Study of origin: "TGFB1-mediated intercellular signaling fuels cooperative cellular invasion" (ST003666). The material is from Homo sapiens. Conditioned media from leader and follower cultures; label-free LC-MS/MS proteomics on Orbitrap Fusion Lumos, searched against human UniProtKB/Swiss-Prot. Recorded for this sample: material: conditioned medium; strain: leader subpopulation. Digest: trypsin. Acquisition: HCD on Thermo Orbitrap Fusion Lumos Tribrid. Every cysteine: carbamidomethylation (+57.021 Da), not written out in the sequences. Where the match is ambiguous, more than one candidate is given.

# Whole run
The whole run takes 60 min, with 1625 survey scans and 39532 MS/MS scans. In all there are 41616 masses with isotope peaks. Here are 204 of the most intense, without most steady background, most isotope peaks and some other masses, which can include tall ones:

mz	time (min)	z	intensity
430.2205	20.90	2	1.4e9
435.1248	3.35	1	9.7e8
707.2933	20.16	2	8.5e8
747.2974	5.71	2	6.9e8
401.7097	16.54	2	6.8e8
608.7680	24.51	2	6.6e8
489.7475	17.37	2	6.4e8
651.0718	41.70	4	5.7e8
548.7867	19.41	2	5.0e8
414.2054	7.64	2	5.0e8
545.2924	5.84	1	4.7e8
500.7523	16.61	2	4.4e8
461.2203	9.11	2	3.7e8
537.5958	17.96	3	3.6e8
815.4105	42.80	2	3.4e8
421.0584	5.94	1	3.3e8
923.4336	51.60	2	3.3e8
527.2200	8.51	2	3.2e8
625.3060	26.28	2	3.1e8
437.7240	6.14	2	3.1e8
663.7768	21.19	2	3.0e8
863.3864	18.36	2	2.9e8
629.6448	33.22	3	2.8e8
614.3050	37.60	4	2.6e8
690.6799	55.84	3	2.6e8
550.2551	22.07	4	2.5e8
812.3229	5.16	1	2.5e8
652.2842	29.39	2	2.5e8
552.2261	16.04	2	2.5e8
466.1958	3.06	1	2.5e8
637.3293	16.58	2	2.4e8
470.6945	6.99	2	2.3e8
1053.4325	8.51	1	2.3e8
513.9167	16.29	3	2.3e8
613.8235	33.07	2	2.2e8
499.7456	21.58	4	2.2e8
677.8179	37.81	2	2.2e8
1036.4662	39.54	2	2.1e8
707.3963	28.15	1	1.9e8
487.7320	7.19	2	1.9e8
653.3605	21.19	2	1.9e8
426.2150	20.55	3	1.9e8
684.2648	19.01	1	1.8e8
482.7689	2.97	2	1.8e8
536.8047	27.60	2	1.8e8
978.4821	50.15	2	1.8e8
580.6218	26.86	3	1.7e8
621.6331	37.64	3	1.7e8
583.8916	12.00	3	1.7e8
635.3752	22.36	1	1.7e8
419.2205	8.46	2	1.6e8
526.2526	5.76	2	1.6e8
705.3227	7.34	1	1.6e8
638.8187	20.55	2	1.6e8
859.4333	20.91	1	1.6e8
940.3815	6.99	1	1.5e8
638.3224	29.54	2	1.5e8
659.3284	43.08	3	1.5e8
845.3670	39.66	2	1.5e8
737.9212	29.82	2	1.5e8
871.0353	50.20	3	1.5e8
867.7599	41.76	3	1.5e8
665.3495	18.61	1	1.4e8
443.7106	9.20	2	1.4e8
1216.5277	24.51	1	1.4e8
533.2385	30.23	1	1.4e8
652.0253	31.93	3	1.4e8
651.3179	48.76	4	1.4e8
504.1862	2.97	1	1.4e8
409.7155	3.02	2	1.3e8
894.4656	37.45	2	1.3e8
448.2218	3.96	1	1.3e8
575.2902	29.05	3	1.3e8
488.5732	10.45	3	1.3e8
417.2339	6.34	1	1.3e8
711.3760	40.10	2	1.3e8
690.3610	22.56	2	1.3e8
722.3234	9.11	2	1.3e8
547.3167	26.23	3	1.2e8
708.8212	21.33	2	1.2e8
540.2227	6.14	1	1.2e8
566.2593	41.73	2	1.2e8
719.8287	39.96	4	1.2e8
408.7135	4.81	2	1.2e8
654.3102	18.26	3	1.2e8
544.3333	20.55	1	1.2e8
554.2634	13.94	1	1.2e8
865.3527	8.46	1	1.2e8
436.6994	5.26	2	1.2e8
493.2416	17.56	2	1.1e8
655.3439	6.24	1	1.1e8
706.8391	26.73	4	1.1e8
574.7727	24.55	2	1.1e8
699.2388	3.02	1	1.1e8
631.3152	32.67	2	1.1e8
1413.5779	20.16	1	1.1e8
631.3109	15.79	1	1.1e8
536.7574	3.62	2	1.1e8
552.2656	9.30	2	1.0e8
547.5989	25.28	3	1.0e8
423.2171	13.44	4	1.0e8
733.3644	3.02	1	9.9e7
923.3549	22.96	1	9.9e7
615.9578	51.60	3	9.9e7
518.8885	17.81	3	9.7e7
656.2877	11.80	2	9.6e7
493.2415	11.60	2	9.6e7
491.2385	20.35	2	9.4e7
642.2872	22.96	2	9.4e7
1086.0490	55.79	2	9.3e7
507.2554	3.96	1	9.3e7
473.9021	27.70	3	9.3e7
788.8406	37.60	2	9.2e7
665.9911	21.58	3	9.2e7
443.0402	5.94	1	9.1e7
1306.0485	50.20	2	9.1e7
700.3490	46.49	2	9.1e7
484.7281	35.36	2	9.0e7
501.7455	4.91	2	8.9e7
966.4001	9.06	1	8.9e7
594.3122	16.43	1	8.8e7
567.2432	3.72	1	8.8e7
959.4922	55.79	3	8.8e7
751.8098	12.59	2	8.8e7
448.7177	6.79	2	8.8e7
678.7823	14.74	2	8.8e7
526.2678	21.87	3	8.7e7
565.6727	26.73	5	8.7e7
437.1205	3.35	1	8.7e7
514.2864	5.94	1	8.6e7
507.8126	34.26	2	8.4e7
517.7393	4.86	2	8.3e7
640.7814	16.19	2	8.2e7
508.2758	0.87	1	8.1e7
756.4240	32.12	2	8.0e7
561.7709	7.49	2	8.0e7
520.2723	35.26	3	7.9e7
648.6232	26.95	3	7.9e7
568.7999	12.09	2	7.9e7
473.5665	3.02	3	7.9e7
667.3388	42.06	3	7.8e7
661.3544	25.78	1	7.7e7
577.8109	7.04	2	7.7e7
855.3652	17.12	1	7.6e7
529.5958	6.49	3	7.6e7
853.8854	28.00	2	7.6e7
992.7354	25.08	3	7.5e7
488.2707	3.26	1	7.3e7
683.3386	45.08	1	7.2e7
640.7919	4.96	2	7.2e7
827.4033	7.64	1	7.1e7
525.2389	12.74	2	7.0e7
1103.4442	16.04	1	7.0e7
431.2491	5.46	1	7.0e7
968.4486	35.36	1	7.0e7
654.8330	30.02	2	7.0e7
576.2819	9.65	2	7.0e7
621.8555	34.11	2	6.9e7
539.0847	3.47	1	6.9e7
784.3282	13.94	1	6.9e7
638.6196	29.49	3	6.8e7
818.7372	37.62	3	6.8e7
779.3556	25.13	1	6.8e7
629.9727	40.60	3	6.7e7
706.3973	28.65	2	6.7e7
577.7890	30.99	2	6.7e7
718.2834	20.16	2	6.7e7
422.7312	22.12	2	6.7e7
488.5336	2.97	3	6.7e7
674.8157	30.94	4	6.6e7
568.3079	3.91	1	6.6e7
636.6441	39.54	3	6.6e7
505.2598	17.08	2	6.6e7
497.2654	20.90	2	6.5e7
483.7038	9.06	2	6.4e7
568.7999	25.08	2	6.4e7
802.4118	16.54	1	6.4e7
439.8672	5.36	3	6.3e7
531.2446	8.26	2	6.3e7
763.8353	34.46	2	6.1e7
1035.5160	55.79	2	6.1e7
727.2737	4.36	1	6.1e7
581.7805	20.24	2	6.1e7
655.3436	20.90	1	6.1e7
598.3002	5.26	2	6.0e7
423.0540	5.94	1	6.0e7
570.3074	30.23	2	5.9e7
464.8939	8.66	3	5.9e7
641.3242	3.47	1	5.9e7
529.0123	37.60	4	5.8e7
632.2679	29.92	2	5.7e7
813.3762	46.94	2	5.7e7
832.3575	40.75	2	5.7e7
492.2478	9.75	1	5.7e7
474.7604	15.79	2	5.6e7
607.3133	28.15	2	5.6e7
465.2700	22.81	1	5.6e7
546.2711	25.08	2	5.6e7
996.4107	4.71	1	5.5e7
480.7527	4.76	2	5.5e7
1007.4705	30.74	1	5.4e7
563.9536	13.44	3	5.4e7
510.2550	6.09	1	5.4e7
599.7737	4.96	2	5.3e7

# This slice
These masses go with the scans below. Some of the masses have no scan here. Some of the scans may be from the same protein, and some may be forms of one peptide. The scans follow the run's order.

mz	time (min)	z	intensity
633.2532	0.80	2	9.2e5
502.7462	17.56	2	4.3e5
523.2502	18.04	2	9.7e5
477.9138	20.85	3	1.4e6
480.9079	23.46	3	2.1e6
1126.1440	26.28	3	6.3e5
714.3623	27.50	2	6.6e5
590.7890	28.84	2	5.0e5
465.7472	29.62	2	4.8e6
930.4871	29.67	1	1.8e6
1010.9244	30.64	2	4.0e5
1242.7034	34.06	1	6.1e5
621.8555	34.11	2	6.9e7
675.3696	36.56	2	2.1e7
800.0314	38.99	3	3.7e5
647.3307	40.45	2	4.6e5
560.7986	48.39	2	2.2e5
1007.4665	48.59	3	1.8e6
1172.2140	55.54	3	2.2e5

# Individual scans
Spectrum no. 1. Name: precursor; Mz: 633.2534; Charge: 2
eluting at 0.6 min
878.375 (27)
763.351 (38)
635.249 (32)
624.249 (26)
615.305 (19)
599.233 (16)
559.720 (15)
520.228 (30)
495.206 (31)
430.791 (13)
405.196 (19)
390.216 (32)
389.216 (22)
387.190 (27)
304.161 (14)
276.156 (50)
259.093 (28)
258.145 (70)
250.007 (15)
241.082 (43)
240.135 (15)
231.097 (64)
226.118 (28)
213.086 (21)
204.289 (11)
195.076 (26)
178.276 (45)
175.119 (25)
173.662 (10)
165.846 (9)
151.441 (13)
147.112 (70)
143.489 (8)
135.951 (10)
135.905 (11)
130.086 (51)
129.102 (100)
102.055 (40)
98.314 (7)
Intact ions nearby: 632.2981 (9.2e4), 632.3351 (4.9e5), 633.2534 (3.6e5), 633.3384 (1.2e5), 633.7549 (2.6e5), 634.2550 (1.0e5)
Peak annotations: 102.055 -> a1 | 129.102 -> y1-H2O | 130.086 -> y1-NH3 | 147.112 -> y1 | 231.097 -> a2 | 241.082 -> b2-H2O | 258.145 -> y2-H2O | 259.093 -> b2 | 276.156 -> y2 | 387.190 -> y3-H2O | 405.196 -> y3 | 495.206 -> y8-H2O++ | 520.228 -> y4 | 559.720 -> y9-H2O++ | 624.249 -> precursor-H2O++ | 635.249 -> y5 | 763.351 -> y6 | 878.375 -> y7
Sequence: EEEDKDDEEK
Probability correct: 99%

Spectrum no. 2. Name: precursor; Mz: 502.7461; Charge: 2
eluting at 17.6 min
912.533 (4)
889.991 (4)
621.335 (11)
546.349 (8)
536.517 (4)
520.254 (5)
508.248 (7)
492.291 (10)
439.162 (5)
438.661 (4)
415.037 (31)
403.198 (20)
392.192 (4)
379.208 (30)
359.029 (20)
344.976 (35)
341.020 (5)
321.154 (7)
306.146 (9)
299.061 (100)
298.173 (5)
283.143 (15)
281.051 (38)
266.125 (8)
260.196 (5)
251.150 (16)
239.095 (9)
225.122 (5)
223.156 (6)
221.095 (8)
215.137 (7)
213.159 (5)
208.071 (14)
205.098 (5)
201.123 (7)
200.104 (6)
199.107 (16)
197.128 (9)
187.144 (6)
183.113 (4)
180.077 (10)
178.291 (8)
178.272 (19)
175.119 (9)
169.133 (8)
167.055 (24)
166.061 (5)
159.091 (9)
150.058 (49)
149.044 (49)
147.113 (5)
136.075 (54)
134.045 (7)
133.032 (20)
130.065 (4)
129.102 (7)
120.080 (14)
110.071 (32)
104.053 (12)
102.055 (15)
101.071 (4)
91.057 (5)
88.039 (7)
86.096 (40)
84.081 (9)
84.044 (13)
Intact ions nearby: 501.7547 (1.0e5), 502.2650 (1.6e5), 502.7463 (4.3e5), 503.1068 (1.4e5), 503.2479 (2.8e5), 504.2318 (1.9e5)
Peak annotations: 84.044 -> imm(E-H2O) | 86.096 -> imm(L/I) | 101.071 -> imm(Q) | 102.055 -> imm(E) | 104.053 -> imm(M) | 110.071 -> imm(H) | 136.075 -> imm(Y) | 150.058 -> y1 | 221.095 -> y2 | 223.156 -> a2 | 251.150 -> b2 | 379.208 -> b3 | 492.291 -> b4 | 508.248 -> HQIE internal | 621.335 -> b5
Sequence: IHQIEYAM
Probability correct: 98%

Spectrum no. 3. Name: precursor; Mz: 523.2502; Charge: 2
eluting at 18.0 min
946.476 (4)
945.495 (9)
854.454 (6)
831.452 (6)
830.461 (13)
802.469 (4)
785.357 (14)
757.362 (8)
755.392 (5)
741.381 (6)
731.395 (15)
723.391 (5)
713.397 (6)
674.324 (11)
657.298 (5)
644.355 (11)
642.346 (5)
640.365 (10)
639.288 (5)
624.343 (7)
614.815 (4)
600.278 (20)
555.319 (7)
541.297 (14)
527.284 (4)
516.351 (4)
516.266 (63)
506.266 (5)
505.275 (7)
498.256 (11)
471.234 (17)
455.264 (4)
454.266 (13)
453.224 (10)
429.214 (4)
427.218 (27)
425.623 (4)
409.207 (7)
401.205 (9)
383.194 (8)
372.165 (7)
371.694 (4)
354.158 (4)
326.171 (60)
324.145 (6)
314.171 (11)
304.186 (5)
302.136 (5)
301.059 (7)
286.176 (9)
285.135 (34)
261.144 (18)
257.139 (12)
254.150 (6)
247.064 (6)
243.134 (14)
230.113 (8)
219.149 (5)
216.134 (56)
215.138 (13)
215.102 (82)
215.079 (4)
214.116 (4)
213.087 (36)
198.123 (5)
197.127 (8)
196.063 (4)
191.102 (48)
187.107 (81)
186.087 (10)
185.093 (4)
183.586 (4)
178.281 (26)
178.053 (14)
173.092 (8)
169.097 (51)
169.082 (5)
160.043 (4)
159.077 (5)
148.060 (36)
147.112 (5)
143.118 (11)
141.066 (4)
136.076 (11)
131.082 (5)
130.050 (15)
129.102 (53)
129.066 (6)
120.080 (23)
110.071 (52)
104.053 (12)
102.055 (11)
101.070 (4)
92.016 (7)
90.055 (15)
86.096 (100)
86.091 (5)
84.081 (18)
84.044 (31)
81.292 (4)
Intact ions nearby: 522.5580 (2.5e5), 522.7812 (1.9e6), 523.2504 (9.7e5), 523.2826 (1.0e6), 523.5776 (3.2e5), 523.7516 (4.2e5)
Peak annotations: 84.044 -> imm(E-H2O) | 86.096 -> imm(L/I) | 101.070 -> imm(Q) | 102.055 -> imm(E) | 110.071 -> imm(H) | 120.080 -> imm(F) | 130.050 -> y1-H2O | 148.060 -> y1 | 243.134 -> y2-H2O | 257.139 -> a2 | 261.144 -> y2 | 285.135 -> b2 | 354.158 -> b3-H2O | 372.165 -> b3 | 453.224 -> b4-H2O | 471.234 -> b4 | 600.278 -> b5 | 639.288 -> b6-H2O | 657.298 -> b6 | 757.362 -> a7 | 785.357 -> b7
Sequence: HFSVEGQLE
Probability correct: 99%

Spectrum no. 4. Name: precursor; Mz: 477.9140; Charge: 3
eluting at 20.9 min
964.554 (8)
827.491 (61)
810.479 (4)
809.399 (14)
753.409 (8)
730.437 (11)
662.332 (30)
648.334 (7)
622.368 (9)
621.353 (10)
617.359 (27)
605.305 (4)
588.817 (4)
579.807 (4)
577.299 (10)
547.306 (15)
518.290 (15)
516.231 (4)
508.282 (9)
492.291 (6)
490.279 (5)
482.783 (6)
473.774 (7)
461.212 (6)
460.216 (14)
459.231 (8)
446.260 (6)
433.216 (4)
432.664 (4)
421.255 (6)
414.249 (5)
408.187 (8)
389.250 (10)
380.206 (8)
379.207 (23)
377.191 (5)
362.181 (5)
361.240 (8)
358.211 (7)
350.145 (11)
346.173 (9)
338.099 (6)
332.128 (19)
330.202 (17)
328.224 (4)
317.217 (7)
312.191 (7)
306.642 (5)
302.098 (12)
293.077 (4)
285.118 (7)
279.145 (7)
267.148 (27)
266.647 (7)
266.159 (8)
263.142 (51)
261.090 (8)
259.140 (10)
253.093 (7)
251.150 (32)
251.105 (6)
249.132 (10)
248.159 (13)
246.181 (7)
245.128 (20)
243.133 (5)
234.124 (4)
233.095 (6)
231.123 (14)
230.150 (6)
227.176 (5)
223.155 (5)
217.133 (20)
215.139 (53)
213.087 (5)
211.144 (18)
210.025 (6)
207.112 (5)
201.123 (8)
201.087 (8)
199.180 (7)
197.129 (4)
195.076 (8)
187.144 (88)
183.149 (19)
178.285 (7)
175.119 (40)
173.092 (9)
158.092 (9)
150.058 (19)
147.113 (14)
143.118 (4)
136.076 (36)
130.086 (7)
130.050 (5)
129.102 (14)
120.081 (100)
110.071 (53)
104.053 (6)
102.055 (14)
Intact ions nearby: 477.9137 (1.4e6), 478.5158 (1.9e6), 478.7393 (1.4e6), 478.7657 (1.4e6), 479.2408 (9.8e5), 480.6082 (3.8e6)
Against scan 2, the neutral mass is about 427.24 Da heavier. Recurring here: that scan's b2, b3 and b4. Moved by the same mass: scan 2's y1 to 577.299 (y5 here), y2 to 648.334 (y6 here).
Peak annotations: 102.055 -> imm(E) | 104.053 -> imm(M) | 110.071 -> imm(H) | 129.102 -> y1-H2O | 130.086 -> y1-NH3 | 136.076 -> imm(Y) | 147.113 -> y1 | 223.155 -> a2 | 246.181 -> y2 | 251.150 -> b2 | 317.217 -> y3 | 362.181 -> b3-NH3 | 379.207 -> b3 | 446.260 -> y4 | 492.291 -> b4 | 577.299 -> y5 | 648.334 -> y6
Sequence: IHQIEYAMEAVK
Probability correct: 99%
Likely co-fragmented peptide: KHLEINPDHPIVETLR (4+), giving 175.119 -> y1 | 266.159 -> b2 | 389.250 -> y3 | 508.282 -> b4 | 518.290 -> y4 | 617.359 -> y5 | 827.491 -> y7 | 964.554 -> y8

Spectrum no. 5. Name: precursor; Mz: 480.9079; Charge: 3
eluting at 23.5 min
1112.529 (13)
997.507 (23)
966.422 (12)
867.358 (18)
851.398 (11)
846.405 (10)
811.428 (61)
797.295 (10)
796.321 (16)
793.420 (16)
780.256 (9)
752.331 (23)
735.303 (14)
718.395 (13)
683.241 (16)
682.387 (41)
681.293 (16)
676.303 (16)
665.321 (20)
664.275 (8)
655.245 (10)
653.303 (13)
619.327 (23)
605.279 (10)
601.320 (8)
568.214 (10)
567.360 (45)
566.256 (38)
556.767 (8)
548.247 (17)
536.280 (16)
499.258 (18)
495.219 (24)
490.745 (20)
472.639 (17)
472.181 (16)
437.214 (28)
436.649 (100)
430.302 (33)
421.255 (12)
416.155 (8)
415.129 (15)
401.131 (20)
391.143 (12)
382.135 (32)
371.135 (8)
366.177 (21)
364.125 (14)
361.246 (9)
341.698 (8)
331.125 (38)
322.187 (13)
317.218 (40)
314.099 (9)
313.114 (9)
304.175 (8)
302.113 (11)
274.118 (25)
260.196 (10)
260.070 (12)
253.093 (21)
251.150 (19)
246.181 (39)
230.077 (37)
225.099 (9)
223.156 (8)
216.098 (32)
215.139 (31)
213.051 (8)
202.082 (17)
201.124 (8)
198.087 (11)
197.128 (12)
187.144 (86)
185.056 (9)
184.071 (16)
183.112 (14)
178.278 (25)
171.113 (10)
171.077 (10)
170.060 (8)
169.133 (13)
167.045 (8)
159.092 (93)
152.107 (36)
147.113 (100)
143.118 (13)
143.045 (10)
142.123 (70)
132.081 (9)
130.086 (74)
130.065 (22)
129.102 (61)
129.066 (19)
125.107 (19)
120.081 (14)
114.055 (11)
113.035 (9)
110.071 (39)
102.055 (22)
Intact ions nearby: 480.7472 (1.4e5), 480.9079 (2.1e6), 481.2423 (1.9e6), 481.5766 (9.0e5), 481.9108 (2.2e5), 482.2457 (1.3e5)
Peak annotations: 102.055 -> imm(E) | 110.071 -> imm(H) | 129.102 -> y1-H2O | 130.086 -> y1-NH3 | 147.113 -> y1 | 159.092 -> imm(W) | 187.144 -> a2 | 197.128 -> b2-H2O | 215.139 -> b2 | 246.181 -> y2 | 313.114 -> TND-H2O internal | 317.218 -> y3 | 322.187 -> HLA internal | 331.125 -> TND internal | 341.698 -> y6++ | 364.125 -> EDH-H2O internal | 366.177 -> DHL internal | 382.135 -> EDH internal | 416.155 -> NDW internal | 421.255 -> HLAV internal | 430.302 -> y4 | 437.214 -> DHLA internal | 490.745 -> y8-NH3++ | 495.219 -> EDHL internal | 499.258 -> y8++ | 556.767 -> y9++ | 567.360 -> y5 | 568.214 -> WEDH internal | 605.279 -> y10-NH3++ | 682.387 -> y6 | 793.420 -> y7-H2O | 811.428 -> y7 | 997.507 -> y8 | 1112.529 -> y9
Sequence: LTNDWEDHLAVK
Probability correct: 99%

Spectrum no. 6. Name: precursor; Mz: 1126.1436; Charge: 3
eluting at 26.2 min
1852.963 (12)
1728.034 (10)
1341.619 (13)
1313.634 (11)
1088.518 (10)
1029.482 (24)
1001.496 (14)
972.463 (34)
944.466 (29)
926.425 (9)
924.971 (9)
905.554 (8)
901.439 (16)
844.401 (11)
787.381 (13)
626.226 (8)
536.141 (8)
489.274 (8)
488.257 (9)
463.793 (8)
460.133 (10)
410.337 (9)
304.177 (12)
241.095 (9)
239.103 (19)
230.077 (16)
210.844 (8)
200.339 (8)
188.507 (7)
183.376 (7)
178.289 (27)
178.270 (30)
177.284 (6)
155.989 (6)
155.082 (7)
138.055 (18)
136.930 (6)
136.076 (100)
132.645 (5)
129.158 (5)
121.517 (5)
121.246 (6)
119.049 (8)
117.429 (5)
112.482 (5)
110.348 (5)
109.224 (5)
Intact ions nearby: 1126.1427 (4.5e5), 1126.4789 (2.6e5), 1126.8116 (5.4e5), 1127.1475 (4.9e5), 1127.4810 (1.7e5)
Peak annotations: 136.076 -> imm(Y) | 155.082 -> GP internal | 230.077 -> DN internal | 239.103 -> y2 | 304.177 -> b2 | 460.133 -> DNDD internal | 488.257 -> b4 | 787.381 -> b7 | 844.401 -> b8 | 901.439 -> b9 | 944.466 -> a10 | 972.463 -> b10 | 1029.482 -> b11 | 1313.634 -> a14 | 1341.619 -> b14
Sequence: RFPSGNQGGAGPSQGSGGGTGGSVYTEDNDDDLYG
Probability correct: 90%

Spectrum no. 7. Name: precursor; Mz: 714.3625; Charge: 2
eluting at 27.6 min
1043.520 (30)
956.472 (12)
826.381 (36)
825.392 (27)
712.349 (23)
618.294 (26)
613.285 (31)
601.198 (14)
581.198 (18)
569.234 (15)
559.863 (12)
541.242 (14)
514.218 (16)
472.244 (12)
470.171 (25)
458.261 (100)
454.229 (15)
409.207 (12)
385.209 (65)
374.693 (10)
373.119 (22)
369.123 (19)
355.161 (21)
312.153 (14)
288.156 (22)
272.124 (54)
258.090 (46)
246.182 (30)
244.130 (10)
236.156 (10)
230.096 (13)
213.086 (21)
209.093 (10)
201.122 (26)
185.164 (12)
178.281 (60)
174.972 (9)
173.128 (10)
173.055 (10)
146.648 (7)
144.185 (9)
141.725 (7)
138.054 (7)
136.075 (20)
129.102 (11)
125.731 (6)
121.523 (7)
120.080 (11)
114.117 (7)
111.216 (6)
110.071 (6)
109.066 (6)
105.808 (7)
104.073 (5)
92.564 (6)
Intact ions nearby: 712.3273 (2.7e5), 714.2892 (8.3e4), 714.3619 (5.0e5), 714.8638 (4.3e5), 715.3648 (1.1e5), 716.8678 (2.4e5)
Peak annotations: 129.102 -> y1-H2O | 173.055 -> b2 | 173.128 -> IS-CO internal | 201.122 -> IS internal | 213.086 -> PD internal | 230.096 -> PC-CO internal | 244.130 -> a3 | 246.182 -> y2 | 258.090 -> PC internal | 272.124 -> b3 | 312.153 -> PDV internal | 373.119 -> CPD internal | 385.209 -> b4 | 454.229 -> b5-H2O | 458.261 -> y4 | 470.171 -> PCPD internal | 472.244 -> b5 | 618.294 -> y5 | 825.392 -> y7-H2O | 826.381 -> y7-NH3 | 1043.520 -> y9
Sequence: GDVISIQPCPDVK
Probability correct: 99%

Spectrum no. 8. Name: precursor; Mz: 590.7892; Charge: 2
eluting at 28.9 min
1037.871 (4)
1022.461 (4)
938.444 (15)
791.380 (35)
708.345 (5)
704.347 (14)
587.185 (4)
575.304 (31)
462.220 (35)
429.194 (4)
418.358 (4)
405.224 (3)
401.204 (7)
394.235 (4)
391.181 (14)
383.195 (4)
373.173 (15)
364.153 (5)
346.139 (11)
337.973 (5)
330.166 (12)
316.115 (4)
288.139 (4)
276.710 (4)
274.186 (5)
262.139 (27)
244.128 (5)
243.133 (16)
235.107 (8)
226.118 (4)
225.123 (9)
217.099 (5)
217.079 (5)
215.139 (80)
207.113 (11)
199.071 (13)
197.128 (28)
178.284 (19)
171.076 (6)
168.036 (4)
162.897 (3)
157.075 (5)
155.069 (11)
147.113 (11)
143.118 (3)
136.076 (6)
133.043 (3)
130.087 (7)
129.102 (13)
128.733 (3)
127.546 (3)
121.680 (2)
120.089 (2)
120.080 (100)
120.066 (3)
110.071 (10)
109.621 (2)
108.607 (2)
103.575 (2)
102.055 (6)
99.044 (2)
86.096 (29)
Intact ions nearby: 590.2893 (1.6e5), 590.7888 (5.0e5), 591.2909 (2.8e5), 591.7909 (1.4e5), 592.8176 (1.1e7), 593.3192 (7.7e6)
Peak annotations: 86.096 -> imm(L/I) | 102.055 -> a1 | 120.080 -> imm(F) | 129.102 -> y1-H2O | 130.087 -> y1-NH3 | 147.113 -> y1 | 207.113 -> FS-CO internal | 215.139 -> a2 | 217.099 -> FS-H2O internal | 225.123 -> b2-H2O | 235.107 -> FS internal | 243.133 -> b2 | 244.128 -> y2-H2O | 262.139 -> y2 | 316.115 -> AED internal | 330.166 -> SEL internal | 346.139 -> FSE-H2O internal | 364.153 -> FSE internal | 373.173 -> y3-H2O | 391.181 -> y3 | 401.204 -> SELA internal | 462.220 -> y4 | 575.304 -> y5 | 704.347 -> y6 | 791.380 -> y7 | 938.444 -> y8
Sequence: ELFSELAEDK
Probability correct: 99%

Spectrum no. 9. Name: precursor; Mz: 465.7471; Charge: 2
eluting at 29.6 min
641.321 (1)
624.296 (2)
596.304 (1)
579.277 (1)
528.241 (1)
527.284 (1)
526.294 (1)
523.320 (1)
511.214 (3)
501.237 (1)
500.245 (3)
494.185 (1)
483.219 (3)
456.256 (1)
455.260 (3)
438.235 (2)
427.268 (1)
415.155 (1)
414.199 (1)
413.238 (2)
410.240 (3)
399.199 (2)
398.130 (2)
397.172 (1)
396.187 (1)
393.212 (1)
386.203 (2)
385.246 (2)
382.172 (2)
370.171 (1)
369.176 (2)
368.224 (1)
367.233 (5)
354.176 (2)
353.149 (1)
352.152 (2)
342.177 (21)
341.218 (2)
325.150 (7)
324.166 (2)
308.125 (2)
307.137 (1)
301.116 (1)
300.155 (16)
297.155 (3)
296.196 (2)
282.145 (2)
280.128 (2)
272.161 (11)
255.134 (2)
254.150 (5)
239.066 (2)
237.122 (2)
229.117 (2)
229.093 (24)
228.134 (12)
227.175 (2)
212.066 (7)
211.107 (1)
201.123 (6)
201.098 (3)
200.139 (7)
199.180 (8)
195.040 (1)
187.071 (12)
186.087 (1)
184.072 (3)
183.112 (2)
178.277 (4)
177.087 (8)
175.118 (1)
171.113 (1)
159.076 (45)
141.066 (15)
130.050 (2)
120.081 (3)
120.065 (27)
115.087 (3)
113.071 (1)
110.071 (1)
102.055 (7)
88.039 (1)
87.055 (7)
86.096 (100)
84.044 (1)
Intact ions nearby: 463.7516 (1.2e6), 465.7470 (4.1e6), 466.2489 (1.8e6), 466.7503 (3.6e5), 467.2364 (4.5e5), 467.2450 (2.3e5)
Peak annotations: 86.096 -> imm(L/I) | 87.055 -> imm(N) | 88.039 -> imm(D) | 102.055 -> y1-H2O | 120.065 -> y1 | 159.076 -> a2 | 171.113 -> LG internal | 177.087 -> y2 | 187.071 -> b2 | 199.180 -> LI-CO internal | 200.139 -> IN-CO internal | 201.098 -> NN-CO internal | 201.123 -> DL-CO internal | 227.175 -> LI internal | 228.134 -> IN internal | 229.093 -> NN internal | 229.117 -> DL internal | 272.161 -> a3 | 282.145 -> b3-H2O | 300.155 -> b3 | 341.218 -> LIN internal | 342.177 -> INN internal | 385.246 -> a4 | 386.203 -> y4-H2O | 399.199 -> NNLG internal | 413.238 -> b4 | 455.260 -> LINN internal | 500.245 -> y5-H2O | 527.284 -> b5 | 624.296 -> b6-NH3 | 641.321 -> b6
Sequence: ADLINNLGT
Probability correct: 99%

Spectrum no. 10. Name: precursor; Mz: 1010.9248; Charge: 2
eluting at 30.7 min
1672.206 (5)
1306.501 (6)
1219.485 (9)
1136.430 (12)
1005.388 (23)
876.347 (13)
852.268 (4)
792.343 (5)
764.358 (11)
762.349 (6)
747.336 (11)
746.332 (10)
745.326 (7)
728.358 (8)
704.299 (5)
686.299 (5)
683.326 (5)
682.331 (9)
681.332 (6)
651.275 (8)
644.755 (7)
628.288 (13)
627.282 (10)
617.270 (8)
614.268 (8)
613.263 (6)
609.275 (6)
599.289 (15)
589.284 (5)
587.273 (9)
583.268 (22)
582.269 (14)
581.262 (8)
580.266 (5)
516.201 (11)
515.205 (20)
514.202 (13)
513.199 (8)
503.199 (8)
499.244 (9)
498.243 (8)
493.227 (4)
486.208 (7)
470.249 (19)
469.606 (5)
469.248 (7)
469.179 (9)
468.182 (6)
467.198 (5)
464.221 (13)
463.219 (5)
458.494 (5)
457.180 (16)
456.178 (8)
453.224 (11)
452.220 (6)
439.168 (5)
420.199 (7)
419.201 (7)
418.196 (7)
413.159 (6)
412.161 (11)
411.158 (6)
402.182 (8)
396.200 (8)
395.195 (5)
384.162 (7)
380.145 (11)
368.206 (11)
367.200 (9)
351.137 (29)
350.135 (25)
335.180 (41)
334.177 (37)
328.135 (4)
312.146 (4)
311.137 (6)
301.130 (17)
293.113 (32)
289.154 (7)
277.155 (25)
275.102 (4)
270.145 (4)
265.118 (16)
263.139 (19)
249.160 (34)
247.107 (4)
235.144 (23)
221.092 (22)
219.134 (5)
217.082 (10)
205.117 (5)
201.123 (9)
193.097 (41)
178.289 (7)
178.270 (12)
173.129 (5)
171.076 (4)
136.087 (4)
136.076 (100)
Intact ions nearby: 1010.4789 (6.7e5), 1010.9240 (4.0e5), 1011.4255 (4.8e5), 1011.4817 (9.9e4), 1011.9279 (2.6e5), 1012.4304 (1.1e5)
Peak annotations: 136.076 -> imm(Y) | 205.117 -> y2 | 301.130 -> b2 | 384.162 -> b3-H2O | 402.182 -> b3 | 503.199 -> b9++ | 617.270 -> b5 | 704.299 -> b6 | 876.347 -> b8 | 1005.388 -> b9 | 1136.430 -> b10 | 1306.501 -> b12-H2O
Sequence: YHTSQSGDEMTSLSEYVS
Probability correct: 90%

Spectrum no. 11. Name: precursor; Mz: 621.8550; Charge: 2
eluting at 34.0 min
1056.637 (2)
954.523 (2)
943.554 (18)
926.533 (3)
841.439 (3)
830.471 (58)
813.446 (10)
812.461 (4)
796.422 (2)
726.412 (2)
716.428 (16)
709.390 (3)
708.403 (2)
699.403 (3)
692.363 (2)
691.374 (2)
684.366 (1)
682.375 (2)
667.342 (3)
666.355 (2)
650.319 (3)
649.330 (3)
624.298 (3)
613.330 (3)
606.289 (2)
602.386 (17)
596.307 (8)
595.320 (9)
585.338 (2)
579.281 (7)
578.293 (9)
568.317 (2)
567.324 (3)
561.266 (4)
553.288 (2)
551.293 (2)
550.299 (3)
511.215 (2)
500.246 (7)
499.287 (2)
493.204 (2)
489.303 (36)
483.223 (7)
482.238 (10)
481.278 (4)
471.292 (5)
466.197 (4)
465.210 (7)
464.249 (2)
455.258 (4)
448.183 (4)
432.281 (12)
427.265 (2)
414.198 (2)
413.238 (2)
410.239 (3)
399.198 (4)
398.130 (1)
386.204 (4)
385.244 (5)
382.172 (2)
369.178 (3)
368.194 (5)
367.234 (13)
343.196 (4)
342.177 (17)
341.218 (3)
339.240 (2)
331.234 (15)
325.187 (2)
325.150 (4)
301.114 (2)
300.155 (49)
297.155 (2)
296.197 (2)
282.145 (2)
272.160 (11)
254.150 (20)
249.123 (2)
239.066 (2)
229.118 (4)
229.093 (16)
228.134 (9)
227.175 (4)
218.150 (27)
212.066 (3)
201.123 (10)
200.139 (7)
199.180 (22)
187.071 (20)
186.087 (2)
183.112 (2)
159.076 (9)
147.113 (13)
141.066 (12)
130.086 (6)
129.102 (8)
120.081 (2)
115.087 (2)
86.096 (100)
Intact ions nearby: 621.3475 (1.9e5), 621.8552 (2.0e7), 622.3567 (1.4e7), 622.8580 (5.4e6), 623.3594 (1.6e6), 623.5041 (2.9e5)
Against scan 9, the neutral mass is about 312.22 Da heavier. The peaks in common include that scan's b2, b3 and b4. Moved by the same mass: scan 9's y1 to 432.281 (y4 here), y2 to 489.303 (y5 here).
Peak annotations: 86.096 -> imm(L/I) | 129.102 -> y1-H2O | 130.086 -> y1-NH3 | 147.113 -> y1 | 159.076 -> a2 | 187.071 -> b2 | 199.180 -> LI-CO internal | 200.139 -> y2-H2O | 201.123 -> y2-NH3 | 218.150 -> y2 | 227.175 -> LI internal | 228.134 -> IN internal | 229.093 -> NN internal | 229.118 -> DL internal | 272.160 -> a3 | 282.145 -> b3-H2O | 300.155 -> b3 | 331.234 -> y3 | 341.218 -> LIN internal | 342.177 -> INN internal | 343.196 -> GTIA internal | 385.244 -> a4 | 386.204 -> NLGT internal | 399.198 -> NNLG internal | 413.238 -> b4 | 432.281 -> y4 | 455.258 -> LINN internal | 471.292 -> y5-H2O | 489.303 -> y5 | 602.386 -> y6 | 624.298 -> b6-NH3 | 699.403 -> y7-NH3 | 716.428 -> y7 | 812.461 -> y8-H2O | 813.446 -> y8-NH3 | 830.471 -> y8 | 926.533 -> y9-NH3 | 943.554 -> y9 | 1056.637 -> y10
Sequence: ADLINNLGTIAK
Probability correct: 99%

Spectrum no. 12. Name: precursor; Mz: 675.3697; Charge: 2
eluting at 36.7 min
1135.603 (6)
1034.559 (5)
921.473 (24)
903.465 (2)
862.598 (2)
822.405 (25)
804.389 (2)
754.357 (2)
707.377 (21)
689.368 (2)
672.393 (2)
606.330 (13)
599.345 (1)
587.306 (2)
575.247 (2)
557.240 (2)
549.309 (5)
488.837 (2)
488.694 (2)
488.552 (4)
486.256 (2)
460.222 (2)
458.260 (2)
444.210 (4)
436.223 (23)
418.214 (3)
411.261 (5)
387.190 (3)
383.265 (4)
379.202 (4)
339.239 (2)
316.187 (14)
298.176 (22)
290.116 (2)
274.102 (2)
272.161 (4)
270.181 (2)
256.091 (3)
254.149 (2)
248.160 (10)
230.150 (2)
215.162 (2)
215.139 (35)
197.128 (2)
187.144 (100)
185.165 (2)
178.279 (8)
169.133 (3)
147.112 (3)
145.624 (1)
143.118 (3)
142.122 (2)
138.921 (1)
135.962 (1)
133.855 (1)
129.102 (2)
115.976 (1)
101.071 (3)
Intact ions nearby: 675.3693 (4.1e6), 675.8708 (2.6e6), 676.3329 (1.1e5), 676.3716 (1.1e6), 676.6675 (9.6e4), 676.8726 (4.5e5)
Peak annotations: 129.102 -> y1-H2O | 147.112 -> y1 | 187.144 -> a2 | 197.128 -> b2-H2O | 215.139 -> b2 | 230.150 -> y2-H2O | 248.160 -> y2 | 254.149 -> TGI-H2O internal | 272.161 -> TGI internal | 274.102 -> DTG internal | 290.116 -> GMT internal | 298.176 -> b3-H2O | 316.187 -> b3 | 379.202 -> y3 | 387.190 -> DTGI internal | 411.261 -> b4-H2O | 418.214 -> y4-H2O | 436.223 -> y4 | 549.309 -> y5 | 606.330 -> y6 | 689.368 -> y7-H2O | 707.377 -> y7 | 804.389 -> y8-H2O | 822.405 -> y8 | 903.465 -> y9-H2O | 921.473 -> y9 | 1034.559 -> y10 | 1135.603 -> y11
Sequence: TLTIVDTGIGMTK
Probability correct: 50%
Next best: TLTLVDTGIGMTK - 50%

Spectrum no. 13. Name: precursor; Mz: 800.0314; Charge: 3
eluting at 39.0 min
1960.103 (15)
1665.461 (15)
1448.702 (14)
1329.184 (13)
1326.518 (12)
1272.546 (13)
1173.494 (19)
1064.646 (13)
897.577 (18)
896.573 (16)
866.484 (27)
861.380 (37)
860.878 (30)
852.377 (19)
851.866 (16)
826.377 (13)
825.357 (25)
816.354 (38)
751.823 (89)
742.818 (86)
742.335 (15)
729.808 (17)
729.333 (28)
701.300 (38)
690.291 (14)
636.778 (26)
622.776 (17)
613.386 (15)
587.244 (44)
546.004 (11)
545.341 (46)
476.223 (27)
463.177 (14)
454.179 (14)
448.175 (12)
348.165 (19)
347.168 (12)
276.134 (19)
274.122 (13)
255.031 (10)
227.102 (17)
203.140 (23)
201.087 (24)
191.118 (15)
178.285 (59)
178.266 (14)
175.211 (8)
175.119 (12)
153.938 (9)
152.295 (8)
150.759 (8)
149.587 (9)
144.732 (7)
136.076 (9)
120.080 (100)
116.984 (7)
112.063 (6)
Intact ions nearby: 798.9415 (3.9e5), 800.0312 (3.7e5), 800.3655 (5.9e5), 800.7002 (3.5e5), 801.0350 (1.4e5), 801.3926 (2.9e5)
Peak annotations: 120.080 -> imm(F) | 201.087 -> AE internal | 203.140 -> y2 | 227.102 -> b2 | 276.134 -> FQ internal | 587.244 -> b10++ | 636.778 -> b11++ | 701.300 -> b12++ | 729.333 -> b6 | 742.818 -> b13-H2O++ | 751.823 -> b13++ | 816.354 -> b14-H2O++ | 825.357 -> b14++ | 851.866 -> b15-H2O++ | 860.878 -> b15++ | 861.380 -> b15++ 13C | 1173.494 -> b10 | 1272.546 -> b11
Sequence: PEEVHHGEEEVETFAFQAEIA
Probability correct: 90%

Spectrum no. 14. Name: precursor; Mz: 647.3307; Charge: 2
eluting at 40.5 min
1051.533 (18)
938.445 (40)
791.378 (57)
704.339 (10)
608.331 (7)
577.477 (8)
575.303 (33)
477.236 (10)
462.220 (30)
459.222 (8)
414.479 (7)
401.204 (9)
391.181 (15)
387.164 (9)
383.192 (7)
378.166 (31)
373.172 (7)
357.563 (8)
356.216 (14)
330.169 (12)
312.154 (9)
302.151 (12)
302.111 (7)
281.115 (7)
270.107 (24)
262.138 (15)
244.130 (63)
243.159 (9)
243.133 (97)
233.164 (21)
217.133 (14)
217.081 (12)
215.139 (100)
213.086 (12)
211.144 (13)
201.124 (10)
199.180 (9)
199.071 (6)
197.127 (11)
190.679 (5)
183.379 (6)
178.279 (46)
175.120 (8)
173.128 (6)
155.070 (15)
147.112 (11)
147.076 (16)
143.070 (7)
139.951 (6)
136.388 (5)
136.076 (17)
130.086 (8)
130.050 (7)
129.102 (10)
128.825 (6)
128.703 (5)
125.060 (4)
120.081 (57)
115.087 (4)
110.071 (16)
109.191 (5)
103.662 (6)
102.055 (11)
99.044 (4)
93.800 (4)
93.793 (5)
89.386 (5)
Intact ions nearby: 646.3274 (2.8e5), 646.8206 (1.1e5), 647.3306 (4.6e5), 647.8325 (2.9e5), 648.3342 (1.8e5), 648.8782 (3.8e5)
Compared with scan 8, the neutral mass is about 113.08 Da heavier. Shared peaks include scan 8's y1, y2, y3, y4, y5, y6, y7 and y8. Shifted by that mass: scan 8's b2 to 356.216 (b3 here).
Peak annotations: 102.055 -> imm(E) | 120.081 -> imm(F) | 129.102 -> y1-H2O | 130.086 -> y1-NH3 | 147.112 -> y1 | 199.071 -> SE-H2O internal | 215.139 -> a2 | 217.081 -> SE internal | 243.133 -> b2 | 244.130 -> y2-H2O | 262.138 -> y2 | 356.216 -> b3 | 373.172 -> y3-H2O | 391.181 -> y3 | 401.204 -> SELA internal | 462.220 -> y4 | 477.236 -> ELFS internal | 575.303 -> y5 | 704.339 -> y6 | 791.378 -> y7 | 938.445 -> y8 | 1051.533 -> y9
Sequence: LELFSELAEDK
Probability correct: 99%

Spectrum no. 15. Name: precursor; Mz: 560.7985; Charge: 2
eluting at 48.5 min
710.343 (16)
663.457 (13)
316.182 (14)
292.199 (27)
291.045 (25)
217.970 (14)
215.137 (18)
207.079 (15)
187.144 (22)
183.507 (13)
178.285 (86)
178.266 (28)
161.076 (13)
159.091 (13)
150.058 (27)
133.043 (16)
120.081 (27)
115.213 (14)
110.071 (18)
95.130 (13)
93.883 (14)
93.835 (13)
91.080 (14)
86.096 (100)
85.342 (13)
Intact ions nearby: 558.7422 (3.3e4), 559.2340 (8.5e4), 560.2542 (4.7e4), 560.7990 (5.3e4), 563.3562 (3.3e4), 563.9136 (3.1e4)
Peak annotations: 86.096 -> imm(L/I) | 150.058 -> y1 | 187.144 -> a2 | 207.079 -> y2 | 215.137 -> b2 | 316.182 -> b3
Sequence: TLTIVDTGIGM
Probability correct: 30%
Next best: TLTLVDTGIGM - 30%

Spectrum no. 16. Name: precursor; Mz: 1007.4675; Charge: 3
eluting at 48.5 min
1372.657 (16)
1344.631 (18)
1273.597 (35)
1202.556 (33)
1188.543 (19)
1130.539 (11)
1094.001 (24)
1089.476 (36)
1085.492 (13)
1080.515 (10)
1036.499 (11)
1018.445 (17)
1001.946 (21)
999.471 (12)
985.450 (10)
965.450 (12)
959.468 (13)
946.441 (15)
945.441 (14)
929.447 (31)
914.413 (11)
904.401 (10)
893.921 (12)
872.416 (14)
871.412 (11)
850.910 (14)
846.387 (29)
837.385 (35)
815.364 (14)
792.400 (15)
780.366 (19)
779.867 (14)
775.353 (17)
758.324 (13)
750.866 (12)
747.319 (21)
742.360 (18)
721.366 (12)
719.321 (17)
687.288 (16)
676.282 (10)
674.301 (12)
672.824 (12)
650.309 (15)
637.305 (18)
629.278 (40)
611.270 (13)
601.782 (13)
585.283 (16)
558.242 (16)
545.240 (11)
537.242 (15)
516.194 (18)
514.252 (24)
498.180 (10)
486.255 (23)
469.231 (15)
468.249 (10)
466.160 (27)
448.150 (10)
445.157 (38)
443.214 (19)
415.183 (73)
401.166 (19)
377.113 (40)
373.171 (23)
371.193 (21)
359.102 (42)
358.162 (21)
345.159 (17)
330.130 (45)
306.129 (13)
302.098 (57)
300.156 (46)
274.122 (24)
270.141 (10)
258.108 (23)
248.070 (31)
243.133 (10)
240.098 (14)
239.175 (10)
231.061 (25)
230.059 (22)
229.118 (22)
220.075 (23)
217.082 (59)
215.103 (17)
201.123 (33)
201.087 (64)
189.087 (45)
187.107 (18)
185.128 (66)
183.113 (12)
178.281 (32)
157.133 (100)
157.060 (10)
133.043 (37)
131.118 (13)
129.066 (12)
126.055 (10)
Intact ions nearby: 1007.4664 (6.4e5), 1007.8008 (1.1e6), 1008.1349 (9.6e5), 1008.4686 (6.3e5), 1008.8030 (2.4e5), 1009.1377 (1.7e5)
Peak annotations: 133.043 -> imm(C(cam)) | 157.133 -> a2 | 185.128 -> b2 | 201.087 -> y2-H2O | 300.156 -> b3 | 302.098 -> ADD internal | 306.129 -> y3 | 330.130 -> DDV internal | 345.159 -> ALC internal | 358.162 -> DLE internal | 359.102 -> CSE-H2O internal | 371.193 -> LEQ internal | 377.113 -> CSE internal | 401.166 -> ADDV internal | 415.183 -> b4 | 443.214 -> DVDL internal | 445.157 -> DDVD internal | 448.150 -> y4-H2O | 466.160 -> y4 | 486.255 -> a5 | 514.252 -> b5 | 611.270 -> b6-H2O | 629.278 -> b6 | 742.360 -> b7 | 871.412 -> b8 | 914.413 -> b17-NH3++ | 999.471 -> b9 | 1036.499 -> b20++ | 1080.515 -> b10-H2O | 1085.492 -> b21-NH3++ | 1094.001 -> b21++
Sequence: LADDVDLEQVANETHGHVGADLAALCSEA
Probability correct: 90%

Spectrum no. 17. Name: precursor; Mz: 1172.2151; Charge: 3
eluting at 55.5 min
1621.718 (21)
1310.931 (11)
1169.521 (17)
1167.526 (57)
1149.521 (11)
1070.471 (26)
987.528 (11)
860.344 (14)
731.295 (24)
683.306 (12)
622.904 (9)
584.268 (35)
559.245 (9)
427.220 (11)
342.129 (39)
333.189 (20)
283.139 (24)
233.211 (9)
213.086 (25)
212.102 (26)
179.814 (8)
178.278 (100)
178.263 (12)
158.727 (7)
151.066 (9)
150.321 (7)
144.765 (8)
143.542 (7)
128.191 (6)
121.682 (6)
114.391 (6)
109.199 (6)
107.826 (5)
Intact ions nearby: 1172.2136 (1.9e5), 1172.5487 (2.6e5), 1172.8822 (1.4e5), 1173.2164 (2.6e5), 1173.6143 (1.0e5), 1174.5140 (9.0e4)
Peak annotations: 283.139 -> PNA internal | 333.189 -> y3 | 342.129 -> PDE internal | 559.245 -> y5 | 584.268 -> y11++ | 731.295 -> y7 | 860.344 -> y8 | 1070.471 -> y10 | 1149.521 -> y11-H2O | 1167.526 -> y11 | 1621.718 -> y15
Sequence: LGLGIDEDEVAAEEPNAAVPDEIPPLEGDED[Dehydrated]ASR
Probability correct: 30%
Next best: LGLGIDEDEVAAEEPNAAVPDEIPPLEGDE[Dehydrated]DASR - 5%

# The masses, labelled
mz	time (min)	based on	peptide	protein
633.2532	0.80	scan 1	EEEDKDDEEK	HSP90AB1 (or a close relative)
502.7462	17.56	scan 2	IHQIEYAM	PSMA1
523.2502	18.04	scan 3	HFSVEGQLE	HSP90AB1 (or a close relative)
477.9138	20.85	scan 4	IHQIEYAMEAVK	PSMA1
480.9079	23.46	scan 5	LTNDWEDHLAVK	HSP90AB1 (or a close relative)
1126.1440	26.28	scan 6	RFPSGNQGGAGPSQGSGGGTGGSVYTEDNDDDLYG	VCP
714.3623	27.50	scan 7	GDVISIQPCPDVK	VCP
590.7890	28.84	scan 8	ELFSELAEDK	HSP90AB1
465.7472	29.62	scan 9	ADLINNLGT	HSP90AB1 (or a close relative)
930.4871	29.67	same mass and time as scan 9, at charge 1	ADLINNLGT	HSP90AB1 (or a close relative)
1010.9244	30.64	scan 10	YHTSQSGDEMTSLSEYVS	HSP90AB1
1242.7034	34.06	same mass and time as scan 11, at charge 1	ADLINNLGTIAK	HSP90AB1 (or a close relative)
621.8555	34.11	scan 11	ADLINNLGTIAK	HSP90AB1 (or a close relative)
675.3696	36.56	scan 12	TLTIVDTGIGMTK (I or L uncertain)	HSP90AB1 (or a close relative)
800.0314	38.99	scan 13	PEEVHHGEEEVETFAFQAEIA	HSP90AB1 (or a close relative)
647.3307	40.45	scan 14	LELFSELAEDK	HSP90AB1
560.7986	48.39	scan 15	TLTIVDTGIGM (only a guess)	HSP90AB1 (or a close relative), if the peptide is right
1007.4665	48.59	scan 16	LADDVDLEQVANETHGHVGADLAALCSEA	VCP
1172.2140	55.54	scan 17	LGLGIDEDEVAAEEPNAAVPDEIPPLEGDED[Dehydrated]ASR (only a guess)	HSP90AB1, if the peptide is right

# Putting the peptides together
- Scans 1, 3, 5, 8, 9, 10, 11, 12, 13 and 14: 10 peptides of Heat shock protein HSP 90-beta (HSP90AB1, P08238). These scans cover residues 2-22, 83-107, 238-247, 308-328, 413-423 and 457-474 of its 724 residues. 7 of the peptides could also come from a close relative. Scans 15 and 17 may belong here too.
- Scans 2 and 4: 2 peptides of Proteasome subunit alpha type-1 (PSMA1, P25786). These scans cover residues 19-30 of its 263 residues.
- Scans 6, 7 and 16: 3 peptides of Transitional endoplasmic reticulum ATPase (VCP, P55072). These scans cover residues 97-109, 390-418 and 772-806 of its 806 residues.